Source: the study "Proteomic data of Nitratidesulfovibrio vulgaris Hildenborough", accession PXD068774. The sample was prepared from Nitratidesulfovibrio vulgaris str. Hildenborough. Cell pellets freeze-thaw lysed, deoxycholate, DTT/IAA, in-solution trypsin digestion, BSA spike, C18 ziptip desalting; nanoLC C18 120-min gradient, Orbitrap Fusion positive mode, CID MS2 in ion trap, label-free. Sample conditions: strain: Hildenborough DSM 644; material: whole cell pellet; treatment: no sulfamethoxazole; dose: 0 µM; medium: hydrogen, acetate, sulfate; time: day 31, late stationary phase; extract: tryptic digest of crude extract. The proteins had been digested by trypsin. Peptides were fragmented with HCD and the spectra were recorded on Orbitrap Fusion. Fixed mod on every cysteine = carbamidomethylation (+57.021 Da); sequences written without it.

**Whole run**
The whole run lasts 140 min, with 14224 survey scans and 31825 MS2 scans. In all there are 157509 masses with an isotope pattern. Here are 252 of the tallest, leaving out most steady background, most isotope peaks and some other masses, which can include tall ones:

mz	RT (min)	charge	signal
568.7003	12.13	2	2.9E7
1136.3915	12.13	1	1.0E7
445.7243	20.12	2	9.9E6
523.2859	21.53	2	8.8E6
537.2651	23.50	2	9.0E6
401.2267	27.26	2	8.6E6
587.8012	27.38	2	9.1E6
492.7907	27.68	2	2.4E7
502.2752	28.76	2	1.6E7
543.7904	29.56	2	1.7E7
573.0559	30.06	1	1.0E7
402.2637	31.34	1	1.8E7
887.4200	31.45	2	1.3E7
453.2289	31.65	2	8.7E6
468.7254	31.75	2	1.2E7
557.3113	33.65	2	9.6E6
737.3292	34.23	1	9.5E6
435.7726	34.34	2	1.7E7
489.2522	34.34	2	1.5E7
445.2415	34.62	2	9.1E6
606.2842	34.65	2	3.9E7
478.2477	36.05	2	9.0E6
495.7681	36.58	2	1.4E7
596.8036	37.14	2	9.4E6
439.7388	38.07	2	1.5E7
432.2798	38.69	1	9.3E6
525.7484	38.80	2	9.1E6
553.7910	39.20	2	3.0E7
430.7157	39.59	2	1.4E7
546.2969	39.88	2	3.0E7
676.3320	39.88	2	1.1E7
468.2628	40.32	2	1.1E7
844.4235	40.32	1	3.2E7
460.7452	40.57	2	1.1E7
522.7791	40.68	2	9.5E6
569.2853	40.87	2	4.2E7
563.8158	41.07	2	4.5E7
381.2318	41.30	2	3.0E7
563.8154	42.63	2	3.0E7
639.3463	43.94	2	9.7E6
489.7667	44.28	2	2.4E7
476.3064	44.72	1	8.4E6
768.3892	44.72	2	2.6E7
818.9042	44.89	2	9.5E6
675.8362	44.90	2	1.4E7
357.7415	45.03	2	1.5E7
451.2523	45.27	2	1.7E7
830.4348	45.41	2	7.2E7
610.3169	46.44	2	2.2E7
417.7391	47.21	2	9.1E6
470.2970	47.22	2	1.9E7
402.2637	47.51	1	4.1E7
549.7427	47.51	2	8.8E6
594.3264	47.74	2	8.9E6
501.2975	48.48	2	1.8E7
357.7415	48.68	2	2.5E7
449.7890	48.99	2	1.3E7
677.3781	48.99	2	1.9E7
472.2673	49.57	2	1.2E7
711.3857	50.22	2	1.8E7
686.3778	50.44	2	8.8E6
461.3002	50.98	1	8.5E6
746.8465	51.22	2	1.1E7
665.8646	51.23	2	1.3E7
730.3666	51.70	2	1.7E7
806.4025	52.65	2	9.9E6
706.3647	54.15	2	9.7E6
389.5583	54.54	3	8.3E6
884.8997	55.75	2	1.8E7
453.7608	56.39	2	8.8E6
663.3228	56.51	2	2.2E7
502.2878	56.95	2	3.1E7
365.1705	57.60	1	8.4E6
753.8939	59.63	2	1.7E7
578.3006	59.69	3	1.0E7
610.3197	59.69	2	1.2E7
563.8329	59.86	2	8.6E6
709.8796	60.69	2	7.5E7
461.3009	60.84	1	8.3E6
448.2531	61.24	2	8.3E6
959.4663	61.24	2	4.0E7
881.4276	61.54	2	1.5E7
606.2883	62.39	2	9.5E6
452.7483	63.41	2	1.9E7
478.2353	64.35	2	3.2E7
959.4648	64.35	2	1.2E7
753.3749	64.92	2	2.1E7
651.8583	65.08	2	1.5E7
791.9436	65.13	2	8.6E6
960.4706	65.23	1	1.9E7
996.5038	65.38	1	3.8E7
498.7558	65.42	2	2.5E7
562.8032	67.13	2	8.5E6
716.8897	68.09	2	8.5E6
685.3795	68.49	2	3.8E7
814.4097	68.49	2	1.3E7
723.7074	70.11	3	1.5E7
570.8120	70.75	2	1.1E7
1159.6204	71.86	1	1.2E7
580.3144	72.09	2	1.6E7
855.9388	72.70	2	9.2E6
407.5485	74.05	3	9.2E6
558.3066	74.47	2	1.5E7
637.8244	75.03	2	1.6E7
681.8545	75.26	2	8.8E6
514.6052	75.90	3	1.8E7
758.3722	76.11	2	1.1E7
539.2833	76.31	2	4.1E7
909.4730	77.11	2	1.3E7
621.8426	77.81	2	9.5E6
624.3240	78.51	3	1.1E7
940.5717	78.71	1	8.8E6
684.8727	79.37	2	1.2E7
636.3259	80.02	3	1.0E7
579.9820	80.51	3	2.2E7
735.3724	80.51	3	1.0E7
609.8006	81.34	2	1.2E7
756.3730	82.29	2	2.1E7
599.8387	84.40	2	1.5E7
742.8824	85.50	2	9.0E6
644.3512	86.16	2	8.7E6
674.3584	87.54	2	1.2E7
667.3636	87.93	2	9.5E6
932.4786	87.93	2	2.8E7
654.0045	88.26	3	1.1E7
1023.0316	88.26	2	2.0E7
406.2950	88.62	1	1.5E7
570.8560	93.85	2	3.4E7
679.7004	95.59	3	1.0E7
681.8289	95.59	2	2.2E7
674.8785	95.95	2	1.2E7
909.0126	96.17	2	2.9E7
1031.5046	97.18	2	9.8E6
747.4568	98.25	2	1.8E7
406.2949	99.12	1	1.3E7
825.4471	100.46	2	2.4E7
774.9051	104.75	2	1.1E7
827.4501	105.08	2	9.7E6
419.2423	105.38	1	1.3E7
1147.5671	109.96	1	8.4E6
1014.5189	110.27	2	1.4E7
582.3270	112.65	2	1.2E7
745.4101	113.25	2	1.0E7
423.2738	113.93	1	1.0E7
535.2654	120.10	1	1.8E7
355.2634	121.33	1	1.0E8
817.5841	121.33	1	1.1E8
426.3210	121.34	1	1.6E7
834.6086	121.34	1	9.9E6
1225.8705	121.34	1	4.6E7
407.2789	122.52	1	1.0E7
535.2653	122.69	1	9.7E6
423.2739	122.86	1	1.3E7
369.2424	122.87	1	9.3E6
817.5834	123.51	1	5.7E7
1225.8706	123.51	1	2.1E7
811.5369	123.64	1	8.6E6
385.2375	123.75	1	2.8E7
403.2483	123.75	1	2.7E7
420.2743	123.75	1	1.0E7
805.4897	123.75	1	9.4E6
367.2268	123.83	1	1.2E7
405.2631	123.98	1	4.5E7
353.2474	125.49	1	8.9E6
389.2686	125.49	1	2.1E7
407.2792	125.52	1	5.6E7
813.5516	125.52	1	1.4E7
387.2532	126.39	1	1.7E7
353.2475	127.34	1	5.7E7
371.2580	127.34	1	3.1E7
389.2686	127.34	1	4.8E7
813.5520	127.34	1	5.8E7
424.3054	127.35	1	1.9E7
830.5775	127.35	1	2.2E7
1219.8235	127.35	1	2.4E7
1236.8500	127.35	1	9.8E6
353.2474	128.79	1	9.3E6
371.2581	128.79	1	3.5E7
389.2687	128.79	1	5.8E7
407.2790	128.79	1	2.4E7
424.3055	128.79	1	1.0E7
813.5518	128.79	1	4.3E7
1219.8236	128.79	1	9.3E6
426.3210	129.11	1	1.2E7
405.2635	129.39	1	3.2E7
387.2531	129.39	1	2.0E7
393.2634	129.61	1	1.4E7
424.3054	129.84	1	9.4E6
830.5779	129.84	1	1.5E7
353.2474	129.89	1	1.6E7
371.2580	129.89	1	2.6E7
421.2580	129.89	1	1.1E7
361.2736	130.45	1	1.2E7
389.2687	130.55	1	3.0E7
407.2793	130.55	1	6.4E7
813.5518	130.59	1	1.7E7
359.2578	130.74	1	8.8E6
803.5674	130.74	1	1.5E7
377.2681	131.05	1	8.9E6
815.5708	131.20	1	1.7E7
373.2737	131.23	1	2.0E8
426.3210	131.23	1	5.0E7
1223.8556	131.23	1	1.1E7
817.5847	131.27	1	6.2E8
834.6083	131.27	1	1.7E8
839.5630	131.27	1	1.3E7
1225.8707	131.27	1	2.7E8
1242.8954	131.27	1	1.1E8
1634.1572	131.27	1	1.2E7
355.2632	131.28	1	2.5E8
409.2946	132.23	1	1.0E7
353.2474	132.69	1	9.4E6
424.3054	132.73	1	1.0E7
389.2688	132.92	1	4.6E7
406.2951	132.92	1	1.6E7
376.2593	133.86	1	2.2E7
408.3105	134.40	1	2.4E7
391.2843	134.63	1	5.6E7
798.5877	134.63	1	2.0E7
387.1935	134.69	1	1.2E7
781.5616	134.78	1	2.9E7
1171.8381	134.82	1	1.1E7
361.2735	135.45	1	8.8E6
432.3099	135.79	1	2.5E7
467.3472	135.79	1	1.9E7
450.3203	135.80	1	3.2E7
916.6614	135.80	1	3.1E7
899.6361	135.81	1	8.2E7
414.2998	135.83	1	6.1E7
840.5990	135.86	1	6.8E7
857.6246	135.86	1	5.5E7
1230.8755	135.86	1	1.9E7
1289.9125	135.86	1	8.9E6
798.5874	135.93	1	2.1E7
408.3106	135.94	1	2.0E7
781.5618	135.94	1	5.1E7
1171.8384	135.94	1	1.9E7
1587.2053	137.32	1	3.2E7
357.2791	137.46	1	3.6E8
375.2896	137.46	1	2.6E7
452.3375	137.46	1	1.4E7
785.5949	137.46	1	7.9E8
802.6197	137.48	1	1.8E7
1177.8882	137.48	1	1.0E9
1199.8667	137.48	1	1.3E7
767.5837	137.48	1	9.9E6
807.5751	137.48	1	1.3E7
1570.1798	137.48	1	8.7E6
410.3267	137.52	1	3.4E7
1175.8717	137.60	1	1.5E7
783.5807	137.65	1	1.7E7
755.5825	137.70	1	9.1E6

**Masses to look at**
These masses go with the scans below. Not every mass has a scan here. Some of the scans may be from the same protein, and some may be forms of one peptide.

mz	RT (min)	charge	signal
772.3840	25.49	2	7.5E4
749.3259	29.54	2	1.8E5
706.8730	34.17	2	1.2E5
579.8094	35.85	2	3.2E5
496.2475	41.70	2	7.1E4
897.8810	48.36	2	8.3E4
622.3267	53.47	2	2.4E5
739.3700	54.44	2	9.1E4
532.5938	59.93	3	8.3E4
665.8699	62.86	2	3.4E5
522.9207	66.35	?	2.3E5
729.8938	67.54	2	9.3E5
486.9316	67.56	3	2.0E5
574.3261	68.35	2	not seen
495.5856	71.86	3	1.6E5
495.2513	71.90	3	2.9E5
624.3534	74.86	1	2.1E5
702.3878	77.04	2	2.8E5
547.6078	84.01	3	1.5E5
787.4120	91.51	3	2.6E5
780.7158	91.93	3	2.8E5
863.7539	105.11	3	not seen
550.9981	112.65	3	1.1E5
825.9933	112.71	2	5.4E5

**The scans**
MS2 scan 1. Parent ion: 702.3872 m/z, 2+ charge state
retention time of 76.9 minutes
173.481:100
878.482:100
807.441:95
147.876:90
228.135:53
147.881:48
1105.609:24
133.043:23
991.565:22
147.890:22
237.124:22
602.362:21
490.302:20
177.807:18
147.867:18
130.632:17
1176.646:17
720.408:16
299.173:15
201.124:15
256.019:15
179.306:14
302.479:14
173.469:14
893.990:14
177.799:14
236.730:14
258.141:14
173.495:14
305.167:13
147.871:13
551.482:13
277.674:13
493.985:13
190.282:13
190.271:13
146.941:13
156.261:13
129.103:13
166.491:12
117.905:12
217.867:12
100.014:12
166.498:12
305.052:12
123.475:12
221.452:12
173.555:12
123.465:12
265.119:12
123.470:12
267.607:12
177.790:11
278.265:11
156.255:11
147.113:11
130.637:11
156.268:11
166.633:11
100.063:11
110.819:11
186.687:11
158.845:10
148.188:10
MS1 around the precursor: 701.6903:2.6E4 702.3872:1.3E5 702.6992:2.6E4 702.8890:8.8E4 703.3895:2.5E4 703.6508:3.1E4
Best candidate: LNANLASMVTTIR
Confidence in the match: 99%
From: Chemoreceptor protein A (dcrA, P35841)
Peak annotations: b2 at 228.135, b3 at 299.173, y4 at 490.302, y6 at 720.408, y7 at 807.441, y8 at 878.482, y9 at 991.565, y10 at 1105.609, y11 at 1176.646

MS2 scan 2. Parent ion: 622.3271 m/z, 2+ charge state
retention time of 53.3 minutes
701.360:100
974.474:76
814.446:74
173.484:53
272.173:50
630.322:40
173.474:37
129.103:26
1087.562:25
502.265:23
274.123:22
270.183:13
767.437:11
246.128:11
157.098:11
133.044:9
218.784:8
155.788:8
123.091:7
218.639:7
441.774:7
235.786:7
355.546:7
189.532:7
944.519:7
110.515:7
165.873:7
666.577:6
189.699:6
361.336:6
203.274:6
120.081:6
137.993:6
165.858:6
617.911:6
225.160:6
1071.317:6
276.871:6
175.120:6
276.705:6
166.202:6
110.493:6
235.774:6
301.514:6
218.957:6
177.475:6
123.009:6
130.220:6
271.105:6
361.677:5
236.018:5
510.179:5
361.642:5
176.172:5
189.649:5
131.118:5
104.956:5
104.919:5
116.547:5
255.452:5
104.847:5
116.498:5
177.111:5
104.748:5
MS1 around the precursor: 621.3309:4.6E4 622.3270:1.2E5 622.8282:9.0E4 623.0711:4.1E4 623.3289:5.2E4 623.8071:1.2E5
Best candidate: GVLCLAQTEPR
Confidence in the match: 99%
From: GAF domain protein (DVU_1682, Q72BF4)
Peak annotations: a2 at 129.103, imm. C(cam) at 133.044, b2 at 157.098, y1 at 175.120, int LC-CO at 246.128, b3 at 270.183, y2 at 272.173, int LC at 274.123, y4 at 502.265, y5 at 630.322, y6 at 701.360, y7 at 814.446, y8 at 974.474, y9 at 1087.562

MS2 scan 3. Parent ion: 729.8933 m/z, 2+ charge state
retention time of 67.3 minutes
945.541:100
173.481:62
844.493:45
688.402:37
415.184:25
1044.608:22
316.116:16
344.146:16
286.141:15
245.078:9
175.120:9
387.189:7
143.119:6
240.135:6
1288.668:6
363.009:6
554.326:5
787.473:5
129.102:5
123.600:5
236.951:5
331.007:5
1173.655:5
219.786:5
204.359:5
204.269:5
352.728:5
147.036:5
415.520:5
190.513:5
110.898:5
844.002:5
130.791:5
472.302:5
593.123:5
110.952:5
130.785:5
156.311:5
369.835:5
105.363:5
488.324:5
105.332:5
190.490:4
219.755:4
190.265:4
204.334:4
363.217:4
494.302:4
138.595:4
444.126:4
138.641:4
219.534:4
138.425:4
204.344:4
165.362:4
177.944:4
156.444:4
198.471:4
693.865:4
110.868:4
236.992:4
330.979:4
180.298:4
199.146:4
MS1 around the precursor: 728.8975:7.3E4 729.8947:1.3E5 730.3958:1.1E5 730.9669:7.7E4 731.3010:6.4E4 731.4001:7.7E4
Best candidate: VADEVTGVAETLVR
Confidence in the match: 99%
From: Chemoreceptor protein A (dcrA, P35841)
Peak annotations: a2 at 143.119, y1 at 175.120, int DE at 245.078, b3 at 286.141, int ADE at 316.116, int DEV at 344.146, a4 at 387.189, b4 at 415.184, y4 at 488.324, y6 at 688.402, y7 at 787.473, y8 at 844.493, y9 at 945.541, y10 at 1044.608, y11 at 1173.655

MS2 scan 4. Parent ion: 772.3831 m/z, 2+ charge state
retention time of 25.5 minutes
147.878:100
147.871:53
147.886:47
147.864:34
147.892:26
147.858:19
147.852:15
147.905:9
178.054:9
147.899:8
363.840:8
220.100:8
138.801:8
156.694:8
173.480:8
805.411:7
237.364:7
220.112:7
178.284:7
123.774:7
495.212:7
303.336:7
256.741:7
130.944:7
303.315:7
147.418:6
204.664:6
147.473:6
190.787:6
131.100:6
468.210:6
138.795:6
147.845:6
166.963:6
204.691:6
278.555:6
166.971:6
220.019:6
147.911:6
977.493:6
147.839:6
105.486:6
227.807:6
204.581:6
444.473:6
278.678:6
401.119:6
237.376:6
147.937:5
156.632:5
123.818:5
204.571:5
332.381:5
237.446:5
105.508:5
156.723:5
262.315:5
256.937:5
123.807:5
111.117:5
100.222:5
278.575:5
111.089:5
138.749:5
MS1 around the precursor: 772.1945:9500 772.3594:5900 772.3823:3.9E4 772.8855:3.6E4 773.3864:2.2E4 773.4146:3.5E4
Best candidate: (pyro)-QQVEVTAGKAEDTGK
Confidence in the match: 60%
From: Chemoreceptor protein A (dcrA, P35841), if the peptide is right
Peak annotations: b4 at 468.210, y8 at 805.411, y10 at 977.493

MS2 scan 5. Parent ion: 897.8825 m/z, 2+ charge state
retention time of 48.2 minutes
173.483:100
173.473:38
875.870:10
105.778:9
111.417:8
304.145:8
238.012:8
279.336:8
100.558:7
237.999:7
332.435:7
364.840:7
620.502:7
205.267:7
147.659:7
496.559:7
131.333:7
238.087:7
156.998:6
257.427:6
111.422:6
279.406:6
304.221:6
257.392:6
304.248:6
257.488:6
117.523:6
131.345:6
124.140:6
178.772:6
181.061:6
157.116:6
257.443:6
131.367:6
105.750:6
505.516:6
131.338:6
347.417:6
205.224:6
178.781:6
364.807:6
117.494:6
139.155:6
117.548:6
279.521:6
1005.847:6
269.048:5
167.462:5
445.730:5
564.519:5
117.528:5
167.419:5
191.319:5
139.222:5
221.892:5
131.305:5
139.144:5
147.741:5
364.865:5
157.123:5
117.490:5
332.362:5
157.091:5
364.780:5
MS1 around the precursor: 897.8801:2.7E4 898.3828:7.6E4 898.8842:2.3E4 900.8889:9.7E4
Best candidate: unidentified

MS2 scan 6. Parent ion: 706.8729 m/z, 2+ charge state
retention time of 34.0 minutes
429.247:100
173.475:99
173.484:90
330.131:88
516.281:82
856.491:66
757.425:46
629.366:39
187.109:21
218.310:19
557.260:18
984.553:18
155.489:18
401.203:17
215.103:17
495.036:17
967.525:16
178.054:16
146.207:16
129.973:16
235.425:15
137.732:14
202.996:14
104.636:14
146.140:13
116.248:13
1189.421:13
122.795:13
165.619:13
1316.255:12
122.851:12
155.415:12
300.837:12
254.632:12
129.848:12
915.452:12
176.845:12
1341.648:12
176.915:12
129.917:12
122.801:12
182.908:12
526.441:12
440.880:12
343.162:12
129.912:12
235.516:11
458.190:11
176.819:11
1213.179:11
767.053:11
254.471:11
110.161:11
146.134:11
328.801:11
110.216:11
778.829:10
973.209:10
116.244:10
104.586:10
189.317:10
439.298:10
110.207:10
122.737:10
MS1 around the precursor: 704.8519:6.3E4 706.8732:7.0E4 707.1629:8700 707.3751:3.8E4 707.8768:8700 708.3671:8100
Best candidate: VDDVQVQISPQGK
Confidence in the match: 99%
From: Conserved domain protein (DVU_2945, Q727B0)
Peak annotations: a2 at 187.109, b2 at 215.103, b3 at 330.131, int DVQ at 343.162, y4 at 429.247, int DDVQ at 458.190, y5 at 516.281, b5 at 557.260, y6 at 629.366, y7 at 757.425, y8 at 856.491, y9-NH3 at 967.525, y9 at 984.553

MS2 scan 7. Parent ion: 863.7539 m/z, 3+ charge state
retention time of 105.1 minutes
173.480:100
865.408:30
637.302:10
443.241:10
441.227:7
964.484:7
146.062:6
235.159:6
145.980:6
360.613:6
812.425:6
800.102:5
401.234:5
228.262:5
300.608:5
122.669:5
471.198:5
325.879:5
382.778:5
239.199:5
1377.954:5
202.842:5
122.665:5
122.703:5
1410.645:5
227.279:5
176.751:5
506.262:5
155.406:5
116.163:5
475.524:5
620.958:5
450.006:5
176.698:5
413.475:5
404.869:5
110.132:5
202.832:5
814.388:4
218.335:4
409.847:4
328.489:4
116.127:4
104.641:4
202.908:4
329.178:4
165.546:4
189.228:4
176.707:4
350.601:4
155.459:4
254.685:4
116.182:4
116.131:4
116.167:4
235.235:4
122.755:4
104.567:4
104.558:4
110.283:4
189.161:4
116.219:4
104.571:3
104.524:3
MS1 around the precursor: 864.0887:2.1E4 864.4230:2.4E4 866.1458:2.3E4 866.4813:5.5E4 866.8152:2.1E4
Best candidate: EVEQAIAAIQQGSNDAVEVMTETR
Confidence in the match: 60%
From: Chemoreceptor protein A (dcrA, P35841), if the peptide is right
Peak annotations: y4 at 506.262, y5 at 637.302, b8 at 812.425, y7 at 865.408, y8 at 964.484

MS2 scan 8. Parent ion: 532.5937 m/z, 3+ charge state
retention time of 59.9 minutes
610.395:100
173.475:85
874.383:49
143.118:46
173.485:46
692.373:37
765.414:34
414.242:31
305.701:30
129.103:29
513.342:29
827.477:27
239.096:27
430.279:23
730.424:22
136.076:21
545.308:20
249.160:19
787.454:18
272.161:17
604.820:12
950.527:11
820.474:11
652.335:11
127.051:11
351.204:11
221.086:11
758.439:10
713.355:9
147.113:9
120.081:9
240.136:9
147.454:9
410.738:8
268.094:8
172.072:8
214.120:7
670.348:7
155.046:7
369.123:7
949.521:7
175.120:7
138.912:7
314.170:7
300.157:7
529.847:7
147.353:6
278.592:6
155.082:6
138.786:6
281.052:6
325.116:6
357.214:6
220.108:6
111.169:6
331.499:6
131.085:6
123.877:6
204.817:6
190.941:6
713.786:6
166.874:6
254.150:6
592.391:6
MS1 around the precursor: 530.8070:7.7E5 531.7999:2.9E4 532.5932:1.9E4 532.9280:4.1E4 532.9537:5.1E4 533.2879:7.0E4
Best candidate: GNDTGTTEKFDAIAR
Confidence in the match: 90%
From: Chemoreceptor protein A (dcrA, P35841)
Peak annotations: imm. F at 120.081, b2-NH3 at 155.046, b2 at 172.072, y1 at 175.120, y7(2+) at 410.738, y4 at 430.279, y5 at 545.308, y11(2+) at 604.820, y6 at 692.373, y7 at 820.474, y8 at 949.521

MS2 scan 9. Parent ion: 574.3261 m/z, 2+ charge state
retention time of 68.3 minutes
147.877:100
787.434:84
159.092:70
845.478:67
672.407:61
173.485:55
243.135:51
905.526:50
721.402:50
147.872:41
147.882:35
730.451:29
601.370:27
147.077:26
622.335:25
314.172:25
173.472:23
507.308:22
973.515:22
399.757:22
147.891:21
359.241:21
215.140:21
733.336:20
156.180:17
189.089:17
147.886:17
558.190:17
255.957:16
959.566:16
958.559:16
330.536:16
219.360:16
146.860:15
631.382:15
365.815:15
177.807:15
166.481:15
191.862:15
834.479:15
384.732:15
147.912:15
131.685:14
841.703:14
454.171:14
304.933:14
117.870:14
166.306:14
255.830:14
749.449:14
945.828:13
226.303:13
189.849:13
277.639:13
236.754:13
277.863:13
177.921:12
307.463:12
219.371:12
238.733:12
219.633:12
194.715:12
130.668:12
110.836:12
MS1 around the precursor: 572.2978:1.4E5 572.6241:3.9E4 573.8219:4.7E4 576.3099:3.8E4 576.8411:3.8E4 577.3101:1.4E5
Best candidate: LEALVDGFRK
Confidence in the match: 75%
From: Chemoreceptor protein A (dcrA, P35841), if the peptide is right
Peak annotations: a2 at 215.140, b2 at 243.135, b3 at 314.172, y4 at 507.308, y5 at 622.335, y6 at 721.402, y7 at 834.479, y8 at 905.526

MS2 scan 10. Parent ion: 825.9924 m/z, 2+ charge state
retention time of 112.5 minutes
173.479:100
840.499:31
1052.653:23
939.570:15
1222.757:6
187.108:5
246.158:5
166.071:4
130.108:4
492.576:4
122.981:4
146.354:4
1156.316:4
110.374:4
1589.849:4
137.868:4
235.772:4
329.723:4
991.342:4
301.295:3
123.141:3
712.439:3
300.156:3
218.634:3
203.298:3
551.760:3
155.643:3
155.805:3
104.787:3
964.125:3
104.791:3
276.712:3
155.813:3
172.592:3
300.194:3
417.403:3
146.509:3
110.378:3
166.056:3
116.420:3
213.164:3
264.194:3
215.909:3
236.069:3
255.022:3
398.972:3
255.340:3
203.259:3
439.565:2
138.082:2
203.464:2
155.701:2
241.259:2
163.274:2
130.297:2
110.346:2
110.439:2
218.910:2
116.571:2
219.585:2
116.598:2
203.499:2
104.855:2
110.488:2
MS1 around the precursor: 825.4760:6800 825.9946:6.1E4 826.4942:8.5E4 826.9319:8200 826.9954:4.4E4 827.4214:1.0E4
Best candidate: SVLEGIIVPLAVVDAR
Confidence in the match: 90%
From: Chemoreceptor protein A (dcrA, P35841)
Peak annotations: b2 at 187.108, y2 at 246.158, int LEG at 300.156, b3 at 300.194, y8 at 840.499, y9 at 939.570, y10 at 1052.653, y12 at 1222.757

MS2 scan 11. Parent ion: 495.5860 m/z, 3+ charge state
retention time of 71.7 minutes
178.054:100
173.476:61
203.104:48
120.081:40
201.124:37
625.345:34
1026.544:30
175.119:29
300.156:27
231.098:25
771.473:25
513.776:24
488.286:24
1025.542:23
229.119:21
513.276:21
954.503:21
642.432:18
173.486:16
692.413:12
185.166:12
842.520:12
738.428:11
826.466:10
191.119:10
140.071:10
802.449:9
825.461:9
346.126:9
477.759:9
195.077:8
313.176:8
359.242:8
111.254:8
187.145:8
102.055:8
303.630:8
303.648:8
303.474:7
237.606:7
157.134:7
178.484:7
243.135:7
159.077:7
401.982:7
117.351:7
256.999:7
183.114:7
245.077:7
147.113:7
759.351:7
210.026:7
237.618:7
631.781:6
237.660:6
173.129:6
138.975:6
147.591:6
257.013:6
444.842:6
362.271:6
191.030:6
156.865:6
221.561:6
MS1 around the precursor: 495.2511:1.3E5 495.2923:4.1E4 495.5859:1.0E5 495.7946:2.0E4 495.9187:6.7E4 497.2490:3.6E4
Best candidate: TEDLAESLHELAR at M+1
Confidence in the match: 99%
From: Chemoreceptor protein A (dcrA, P35841)
Peak annotations: imm. E at 102.055, y1 at 175.119, a2 at 203.104, b2 at 231.098, int DLA at 300.156, y5(2+) at 313.176, b3 at 346.126, y3 at 359.242, y8(2+) at 477.759, y4 at 488.286, y9(2+) at 513.276, y9(2+) M+1 at 513.776, y5 at 625.345, y6 at 738.428, y7 at 825.461, y7 M+1 at 826.466, y8 at 954.503, y9 at 1025.542, y9 M+1 at 1026.544

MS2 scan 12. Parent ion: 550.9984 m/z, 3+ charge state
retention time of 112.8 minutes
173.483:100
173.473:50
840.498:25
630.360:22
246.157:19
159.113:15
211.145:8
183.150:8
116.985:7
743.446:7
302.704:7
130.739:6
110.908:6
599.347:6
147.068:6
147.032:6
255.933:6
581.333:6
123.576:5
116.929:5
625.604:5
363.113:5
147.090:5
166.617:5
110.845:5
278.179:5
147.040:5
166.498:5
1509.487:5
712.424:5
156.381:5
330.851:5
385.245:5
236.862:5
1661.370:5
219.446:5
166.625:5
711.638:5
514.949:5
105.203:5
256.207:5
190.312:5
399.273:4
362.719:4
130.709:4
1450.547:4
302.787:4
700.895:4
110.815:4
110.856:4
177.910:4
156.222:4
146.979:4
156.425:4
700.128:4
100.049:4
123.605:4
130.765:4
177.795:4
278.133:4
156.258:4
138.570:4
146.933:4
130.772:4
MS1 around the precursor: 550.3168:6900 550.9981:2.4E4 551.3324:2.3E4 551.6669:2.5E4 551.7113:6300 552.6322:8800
Best candidate: SVLEGIIVPLAVVDAR
Confidence in the match: 90%
From: Chemoreceptor protein A (dcrA, P35841)
Peak annotations: a2 at 159.113, y2 at 246.157, b6-H2O at 581.333, b6 at 599.347, y6 at 630.360, b7 at 712.424, y7 at 743.446, y8 at 840.498

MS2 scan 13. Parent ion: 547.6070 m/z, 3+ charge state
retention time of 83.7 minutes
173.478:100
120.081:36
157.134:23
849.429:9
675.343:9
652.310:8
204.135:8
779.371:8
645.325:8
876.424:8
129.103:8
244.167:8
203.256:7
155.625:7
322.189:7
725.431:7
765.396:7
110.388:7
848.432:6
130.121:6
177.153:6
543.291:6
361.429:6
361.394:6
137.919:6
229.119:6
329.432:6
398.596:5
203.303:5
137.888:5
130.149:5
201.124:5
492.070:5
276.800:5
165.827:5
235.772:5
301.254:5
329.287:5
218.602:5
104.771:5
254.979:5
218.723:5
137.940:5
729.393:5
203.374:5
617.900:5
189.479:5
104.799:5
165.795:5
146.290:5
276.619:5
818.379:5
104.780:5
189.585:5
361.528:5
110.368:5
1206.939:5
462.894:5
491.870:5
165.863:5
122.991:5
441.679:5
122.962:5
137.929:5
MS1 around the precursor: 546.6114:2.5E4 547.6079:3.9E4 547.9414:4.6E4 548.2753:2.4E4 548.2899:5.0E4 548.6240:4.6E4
Best candidate: GTGHDLAIPAEAADFR
Confidence in the match: 90%
From: Conserved domain protein (DVU_2945, Q727B0)
Peak annotations: imm. F at 120.081, y2 at 322.189, b7 at 652.310, b8 at 765.396, y7 at 779.371, y8 at 876.424

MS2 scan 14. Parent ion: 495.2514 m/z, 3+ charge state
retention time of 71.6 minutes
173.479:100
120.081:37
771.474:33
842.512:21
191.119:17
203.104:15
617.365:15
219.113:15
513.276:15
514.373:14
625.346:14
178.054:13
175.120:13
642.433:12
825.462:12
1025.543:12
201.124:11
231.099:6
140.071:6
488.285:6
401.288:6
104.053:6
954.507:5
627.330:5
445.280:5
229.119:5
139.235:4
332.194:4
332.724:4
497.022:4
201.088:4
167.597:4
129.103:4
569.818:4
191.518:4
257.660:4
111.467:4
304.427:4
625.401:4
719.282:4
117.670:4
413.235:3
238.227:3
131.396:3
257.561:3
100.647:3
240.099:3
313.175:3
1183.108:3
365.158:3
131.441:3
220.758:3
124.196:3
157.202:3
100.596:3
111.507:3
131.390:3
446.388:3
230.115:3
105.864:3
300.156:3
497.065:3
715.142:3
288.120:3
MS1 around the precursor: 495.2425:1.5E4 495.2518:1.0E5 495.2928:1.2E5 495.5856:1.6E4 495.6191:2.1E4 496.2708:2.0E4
Best candidate: TEDLAESLHELAR
Confidence in the match: 99%
From: Chemoreceptor protein A (dcrA, P35841)
Peak annotations: y1 at 175.120, a2 at 203.104, b2 at 231.099, int AES at 288.120, int DLA at 300.156, y5(2+) at 313.175, y7(2+) at 413.235, y4 at 488.285, y9(2+) at 513.276, y10(2+) at 569.818, y5 at 625.346, y11(2+) at 627.330, y7 at 825.462, y8 at 954.507, y9 at 1025.543
Looks chimeric with: FAEQLLLR (2+), giving b2 at 219.113, y3 at 401.288, y4 at 514.373, y5 at 642.433, y6 at 771.474, y7 at 842.512

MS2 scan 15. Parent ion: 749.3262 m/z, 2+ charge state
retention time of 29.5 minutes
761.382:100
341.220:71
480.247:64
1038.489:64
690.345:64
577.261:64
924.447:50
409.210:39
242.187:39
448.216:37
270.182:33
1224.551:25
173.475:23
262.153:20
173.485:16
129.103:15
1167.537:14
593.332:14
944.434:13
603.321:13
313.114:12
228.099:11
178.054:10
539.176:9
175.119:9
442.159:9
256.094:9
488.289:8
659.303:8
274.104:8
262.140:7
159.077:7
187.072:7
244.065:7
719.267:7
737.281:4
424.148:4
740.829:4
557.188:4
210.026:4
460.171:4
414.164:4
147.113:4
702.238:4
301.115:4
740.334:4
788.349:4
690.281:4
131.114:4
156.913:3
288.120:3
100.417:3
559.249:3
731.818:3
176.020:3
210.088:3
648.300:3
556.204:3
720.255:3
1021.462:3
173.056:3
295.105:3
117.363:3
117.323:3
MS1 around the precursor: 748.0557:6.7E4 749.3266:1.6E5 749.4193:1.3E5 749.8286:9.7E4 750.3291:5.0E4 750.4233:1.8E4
Best candidate: DGTGENYAIEGESR
Confidence in the match: 99%
From: GAF domain protein (DVU_1682, Q72BF4)
Peak annotations: int GT at 159.077, b2 at 173.056, y1 at 175.119, int GE at 187.072, b3-H2O at 256.094, y2 at 262.153, b3 at 274.104, int TGE at 288.120, int GEN at 301.115, b4-H2O at 313.114, b5-H2O at 442.159, y4 at 448.216, b5 at 460.171, b6-H2O at 556.204, b6-NH3 at 557.188, y5-H2O at 559.249, y5 at 577.261, y6 at 690.345, b7-H2O at 719.267, b7-NH3 at 720.255, b7 at 737.281, y7 at 761.382, y8 at 924.447, y9-NH3 at 1021.462, y9 at 1038.489, y10 at 1167.537, y11 at 1224.551

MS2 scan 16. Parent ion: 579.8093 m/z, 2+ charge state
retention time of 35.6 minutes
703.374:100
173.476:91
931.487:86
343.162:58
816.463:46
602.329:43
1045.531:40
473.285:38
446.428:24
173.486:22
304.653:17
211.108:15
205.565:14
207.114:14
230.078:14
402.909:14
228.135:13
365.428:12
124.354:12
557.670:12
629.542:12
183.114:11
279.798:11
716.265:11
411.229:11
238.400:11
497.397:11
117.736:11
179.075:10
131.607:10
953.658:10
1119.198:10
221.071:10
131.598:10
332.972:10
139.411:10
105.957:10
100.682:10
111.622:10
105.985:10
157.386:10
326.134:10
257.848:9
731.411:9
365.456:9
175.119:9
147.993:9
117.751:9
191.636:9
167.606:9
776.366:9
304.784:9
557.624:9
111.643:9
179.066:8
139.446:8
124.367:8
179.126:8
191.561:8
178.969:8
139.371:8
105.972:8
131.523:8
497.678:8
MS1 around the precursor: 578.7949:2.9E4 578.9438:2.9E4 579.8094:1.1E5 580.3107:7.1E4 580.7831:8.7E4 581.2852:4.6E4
Best candidate: INDLTEGIQR
Confidence in the match: 99%
From: Chemoreceptor protein A (dcrA, P35841)
Peak annotations: y1 at 175.119, b2-NH3 at 211.108, b2 at 228.135, int ND at 230.078, b3-NH3 at 326.134, b3 at 343.162, y4 at 473.285, y5 at 602.329, y6 at 703.374, y7 at 816.463, y8 at 931.487, y9 at 1045.531

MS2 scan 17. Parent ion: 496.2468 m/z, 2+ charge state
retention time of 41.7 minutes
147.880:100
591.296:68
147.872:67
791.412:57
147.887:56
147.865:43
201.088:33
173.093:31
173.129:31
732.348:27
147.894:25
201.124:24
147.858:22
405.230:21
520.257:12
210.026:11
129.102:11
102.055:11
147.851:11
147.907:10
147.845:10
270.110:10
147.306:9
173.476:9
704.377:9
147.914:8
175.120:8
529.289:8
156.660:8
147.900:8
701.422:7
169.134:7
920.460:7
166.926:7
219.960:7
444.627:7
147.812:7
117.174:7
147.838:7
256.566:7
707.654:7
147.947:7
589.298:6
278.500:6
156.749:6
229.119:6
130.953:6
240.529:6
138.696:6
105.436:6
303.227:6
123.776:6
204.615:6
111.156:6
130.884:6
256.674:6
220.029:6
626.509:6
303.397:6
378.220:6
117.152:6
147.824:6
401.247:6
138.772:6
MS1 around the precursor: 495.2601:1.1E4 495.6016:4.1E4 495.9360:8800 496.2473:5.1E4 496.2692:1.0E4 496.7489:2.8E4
Best candidate: AESIADMVR
Confidence in the match: 99%
From: Chemoreceptor protein A (dcrA, P35841)
Peak annotations: imm. E at 102.055, a2 at 173.093, y1 at 175.120, b2 at 201.088, b3-H2O at 270.110, y3 at 405.230, y4 at 520.257, y5 at 591.296, y6 at 704.377, y7 at 791.412, y8 at 920.460

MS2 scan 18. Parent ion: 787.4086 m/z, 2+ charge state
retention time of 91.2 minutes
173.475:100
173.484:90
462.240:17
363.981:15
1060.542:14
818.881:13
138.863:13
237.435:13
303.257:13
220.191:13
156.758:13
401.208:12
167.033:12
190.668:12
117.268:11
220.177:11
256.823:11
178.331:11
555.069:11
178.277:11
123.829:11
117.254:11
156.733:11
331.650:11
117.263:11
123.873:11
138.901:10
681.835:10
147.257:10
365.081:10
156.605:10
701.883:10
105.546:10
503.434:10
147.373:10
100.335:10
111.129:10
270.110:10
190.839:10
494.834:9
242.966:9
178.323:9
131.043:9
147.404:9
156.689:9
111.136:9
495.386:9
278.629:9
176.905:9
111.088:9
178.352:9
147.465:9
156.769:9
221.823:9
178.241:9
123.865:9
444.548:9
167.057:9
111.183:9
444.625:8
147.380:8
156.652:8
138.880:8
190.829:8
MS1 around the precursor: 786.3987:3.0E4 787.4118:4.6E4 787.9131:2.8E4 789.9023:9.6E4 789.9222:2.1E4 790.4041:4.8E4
Best candidate: ASELLLDAIADPMSK
Confidence in the match: 55%
From: Chemoreceptor protein A (dcrA, P35841), if the peptide is right
Peak annotations: b3-H2O at 270.110, b4 at 401.208, y4 at 462.240, y10 at 1060.542

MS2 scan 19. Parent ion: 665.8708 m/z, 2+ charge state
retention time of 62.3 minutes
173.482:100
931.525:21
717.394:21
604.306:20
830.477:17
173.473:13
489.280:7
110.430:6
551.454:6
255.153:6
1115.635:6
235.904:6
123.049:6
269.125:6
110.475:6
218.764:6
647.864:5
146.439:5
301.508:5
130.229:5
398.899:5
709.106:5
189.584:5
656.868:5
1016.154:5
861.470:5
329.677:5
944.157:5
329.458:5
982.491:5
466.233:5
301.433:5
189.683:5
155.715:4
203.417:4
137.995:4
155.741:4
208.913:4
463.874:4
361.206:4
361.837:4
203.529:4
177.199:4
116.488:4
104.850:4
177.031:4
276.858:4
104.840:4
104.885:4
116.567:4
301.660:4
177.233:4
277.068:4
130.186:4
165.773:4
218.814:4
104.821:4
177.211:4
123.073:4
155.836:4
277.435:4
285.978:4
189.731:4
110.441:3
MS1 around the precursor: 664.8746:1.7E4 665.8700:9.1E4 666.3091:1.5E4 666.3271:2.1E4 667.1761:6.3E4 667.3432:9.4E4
Best candidate: QSALTLIDSGAVR
Confidence in the match: 99%
From: Chemoreceptor protein A (dcrA, P35841)
Peak annotations: b3-H2O at 269.125, y5 at 489.280, y6 at 604.306, precursor-H2O(2+) at 656.868, y7 at 717.394, y8 at 830.477, y9 at 931.525, y11 at 1115.635

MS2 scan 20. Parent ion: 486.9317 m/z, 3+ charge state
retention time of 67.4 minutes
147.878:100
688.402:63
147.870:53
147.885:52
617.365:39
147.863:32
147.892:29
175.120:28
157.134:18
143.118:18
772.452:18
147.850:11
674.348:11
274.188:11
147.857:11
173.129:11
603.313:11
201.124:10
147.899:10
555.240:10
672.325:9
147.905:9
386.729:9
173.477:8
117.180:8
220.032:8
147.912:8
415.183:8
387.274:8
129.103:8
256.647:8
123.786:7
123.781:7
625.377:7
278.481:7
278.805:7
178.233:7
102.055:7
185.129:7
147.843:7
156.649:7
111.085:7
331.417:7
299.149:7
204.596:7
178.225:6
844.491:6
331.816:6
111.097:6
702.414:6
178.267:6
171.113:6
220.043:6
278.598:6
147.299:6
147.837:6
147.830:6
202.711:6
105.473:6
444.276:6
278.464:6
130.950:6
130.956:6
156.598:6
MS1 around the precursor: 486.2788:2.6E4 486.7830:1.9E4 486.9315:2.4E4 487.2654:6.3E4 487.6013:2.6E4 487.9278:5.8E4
The same neutral mass as scan 3, at another charge and at about the same time. The peaks in common include scan 3's b4, y1, y6 and y8.
Best candidate: VADEVTGVAETLVR
Confidence in the match: 99%
From: Chemoreceptor protein A (dcrA, P35841)
Peak annotations: imm. E at 102.055, a2 at 143.118, b2 at 171.113, y1 at 175.120, y2 at 274.188, y3 at 387.274, b4 at 415.183, y5 at 617.365, b7 at 672.325, y6 at 688.402, y8 at 844.491

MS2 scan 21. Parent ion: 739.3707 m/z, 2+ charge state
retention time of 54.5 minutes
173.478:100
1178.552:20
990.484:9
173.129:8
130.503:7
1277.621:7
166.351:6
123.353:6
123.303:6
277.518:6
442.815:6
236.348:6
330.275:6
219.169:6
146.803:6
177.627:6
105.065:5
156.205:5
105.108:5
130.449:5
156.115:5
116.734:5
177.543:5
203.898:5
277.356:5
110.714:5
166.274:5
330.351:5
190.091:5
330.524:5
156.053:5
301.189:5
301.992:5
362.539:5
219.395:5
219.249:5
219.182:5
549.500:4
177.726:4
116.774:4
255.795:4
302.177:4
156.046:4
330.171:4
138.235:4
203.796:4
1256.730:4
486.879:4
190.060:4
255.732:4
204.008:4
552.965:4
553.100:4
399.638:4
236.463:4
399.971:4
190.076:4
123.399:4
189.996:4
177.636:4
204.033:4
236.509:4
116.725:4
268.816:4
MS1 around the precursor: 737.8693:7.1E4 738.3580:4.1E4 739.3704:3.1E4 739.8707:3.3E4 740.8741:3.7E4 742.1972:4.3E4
Best candidate: SIVGMTAETADQVR
Confidence in the match: 60%
From: Methyl-accepting chemotaxis sensory transducer (Dvul_2220, A0A0H3AAC1), if the peptide is right
Peak annotations: a2 at 173.129, y9 at 990.484, y11 at 1178.552, y12 at 1277.621

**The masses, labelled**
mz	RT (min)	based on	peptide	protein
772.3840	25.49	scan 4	(pyro)-QQVEVTAGKAEDTGK (uncertain)	dcrA, if the peptide is right
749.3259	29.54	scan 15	DGTGENYAIEGESR	GAF domain protein (Q72BF4)
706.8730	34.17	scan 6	VDDVQVQISPQGK	Conserved domain protein (Q727B0)
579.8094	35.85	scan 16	INDLTEGIQR	dcrA
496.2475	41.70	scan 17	AESIADMVR	dcrA
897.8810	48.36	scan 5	unknown	-
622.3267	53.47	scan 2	GVLCLAQTEPR	GAF domain protein (Q72BF4)
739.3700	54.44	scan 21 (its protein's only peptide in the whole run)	SIVGMTAETADQVR (uncertain)	Methyl-accepting chemotaxis sensory transducer (A0A0H3AAC1), if the peptide is right (rests on one peptide)
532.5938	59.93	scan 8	GNDTGTTEKFDAIAR	dcrA
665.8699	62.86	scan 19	QSALTLIDSGAVR	dcrA
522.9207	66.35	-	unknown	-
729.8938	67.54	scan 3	VADEVTGVAETLVR	dcrA
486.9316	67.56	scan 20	VADEVTGVAETLVR	dcrA
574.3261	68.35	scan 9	LEALVDGFRK (uncertain)	dcrA, if the peptide is right
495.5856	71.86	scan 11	TEDLAESLHELAR at M+1	dcrA
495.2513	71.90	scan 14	TEDLAESLHELAR	dcrA
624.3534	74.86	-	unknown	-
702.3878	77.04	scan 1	LNANLASMVTTIR	dcrA
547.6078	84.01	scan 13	GTGHDLAIPAEAADFR	Conserved domain protein (Q727B0)
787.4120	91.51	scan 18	ASELLLDAIADPMSK (uncertain)	dcrA, if the peptide is right
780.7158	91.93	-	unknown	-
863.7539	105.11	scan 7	EVEQAIAAIQQGSNDAVEVMTETR (uncertain)	dcrA, if the peptide is right
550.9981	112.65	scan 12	SVLEGIIVPLAVVDAR	dcrA
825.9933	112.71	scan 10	SVLEGIIVPLAVVDAR	dcrA

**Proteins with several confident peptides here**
- Scans 1, 3, 8, 10, 11, 12, 14, 16, 17, 19 and 20: 8 peptides of Chemoreceptor protein A (dcrA, P35841). These scans cover residues 36-48, 64-78, 245-257, 265-280, 390-403, 482-494, 601-609 and 632-641 of its 669 residues. Scans 4, 7, 9 and 18 may belong here too.
- Scans 2 and 15: 2 peptides of GAF domain protein (DVU_1682, Q72BF4). These scans cover residues 194-207 and 275-285 of its 344 residues.
- Scans 6 and 13: 2 peptides of Conserved domain protein (DVU_2945, Q727B0). These scans cover residues 183-195 and 224-239 of its 285 residues.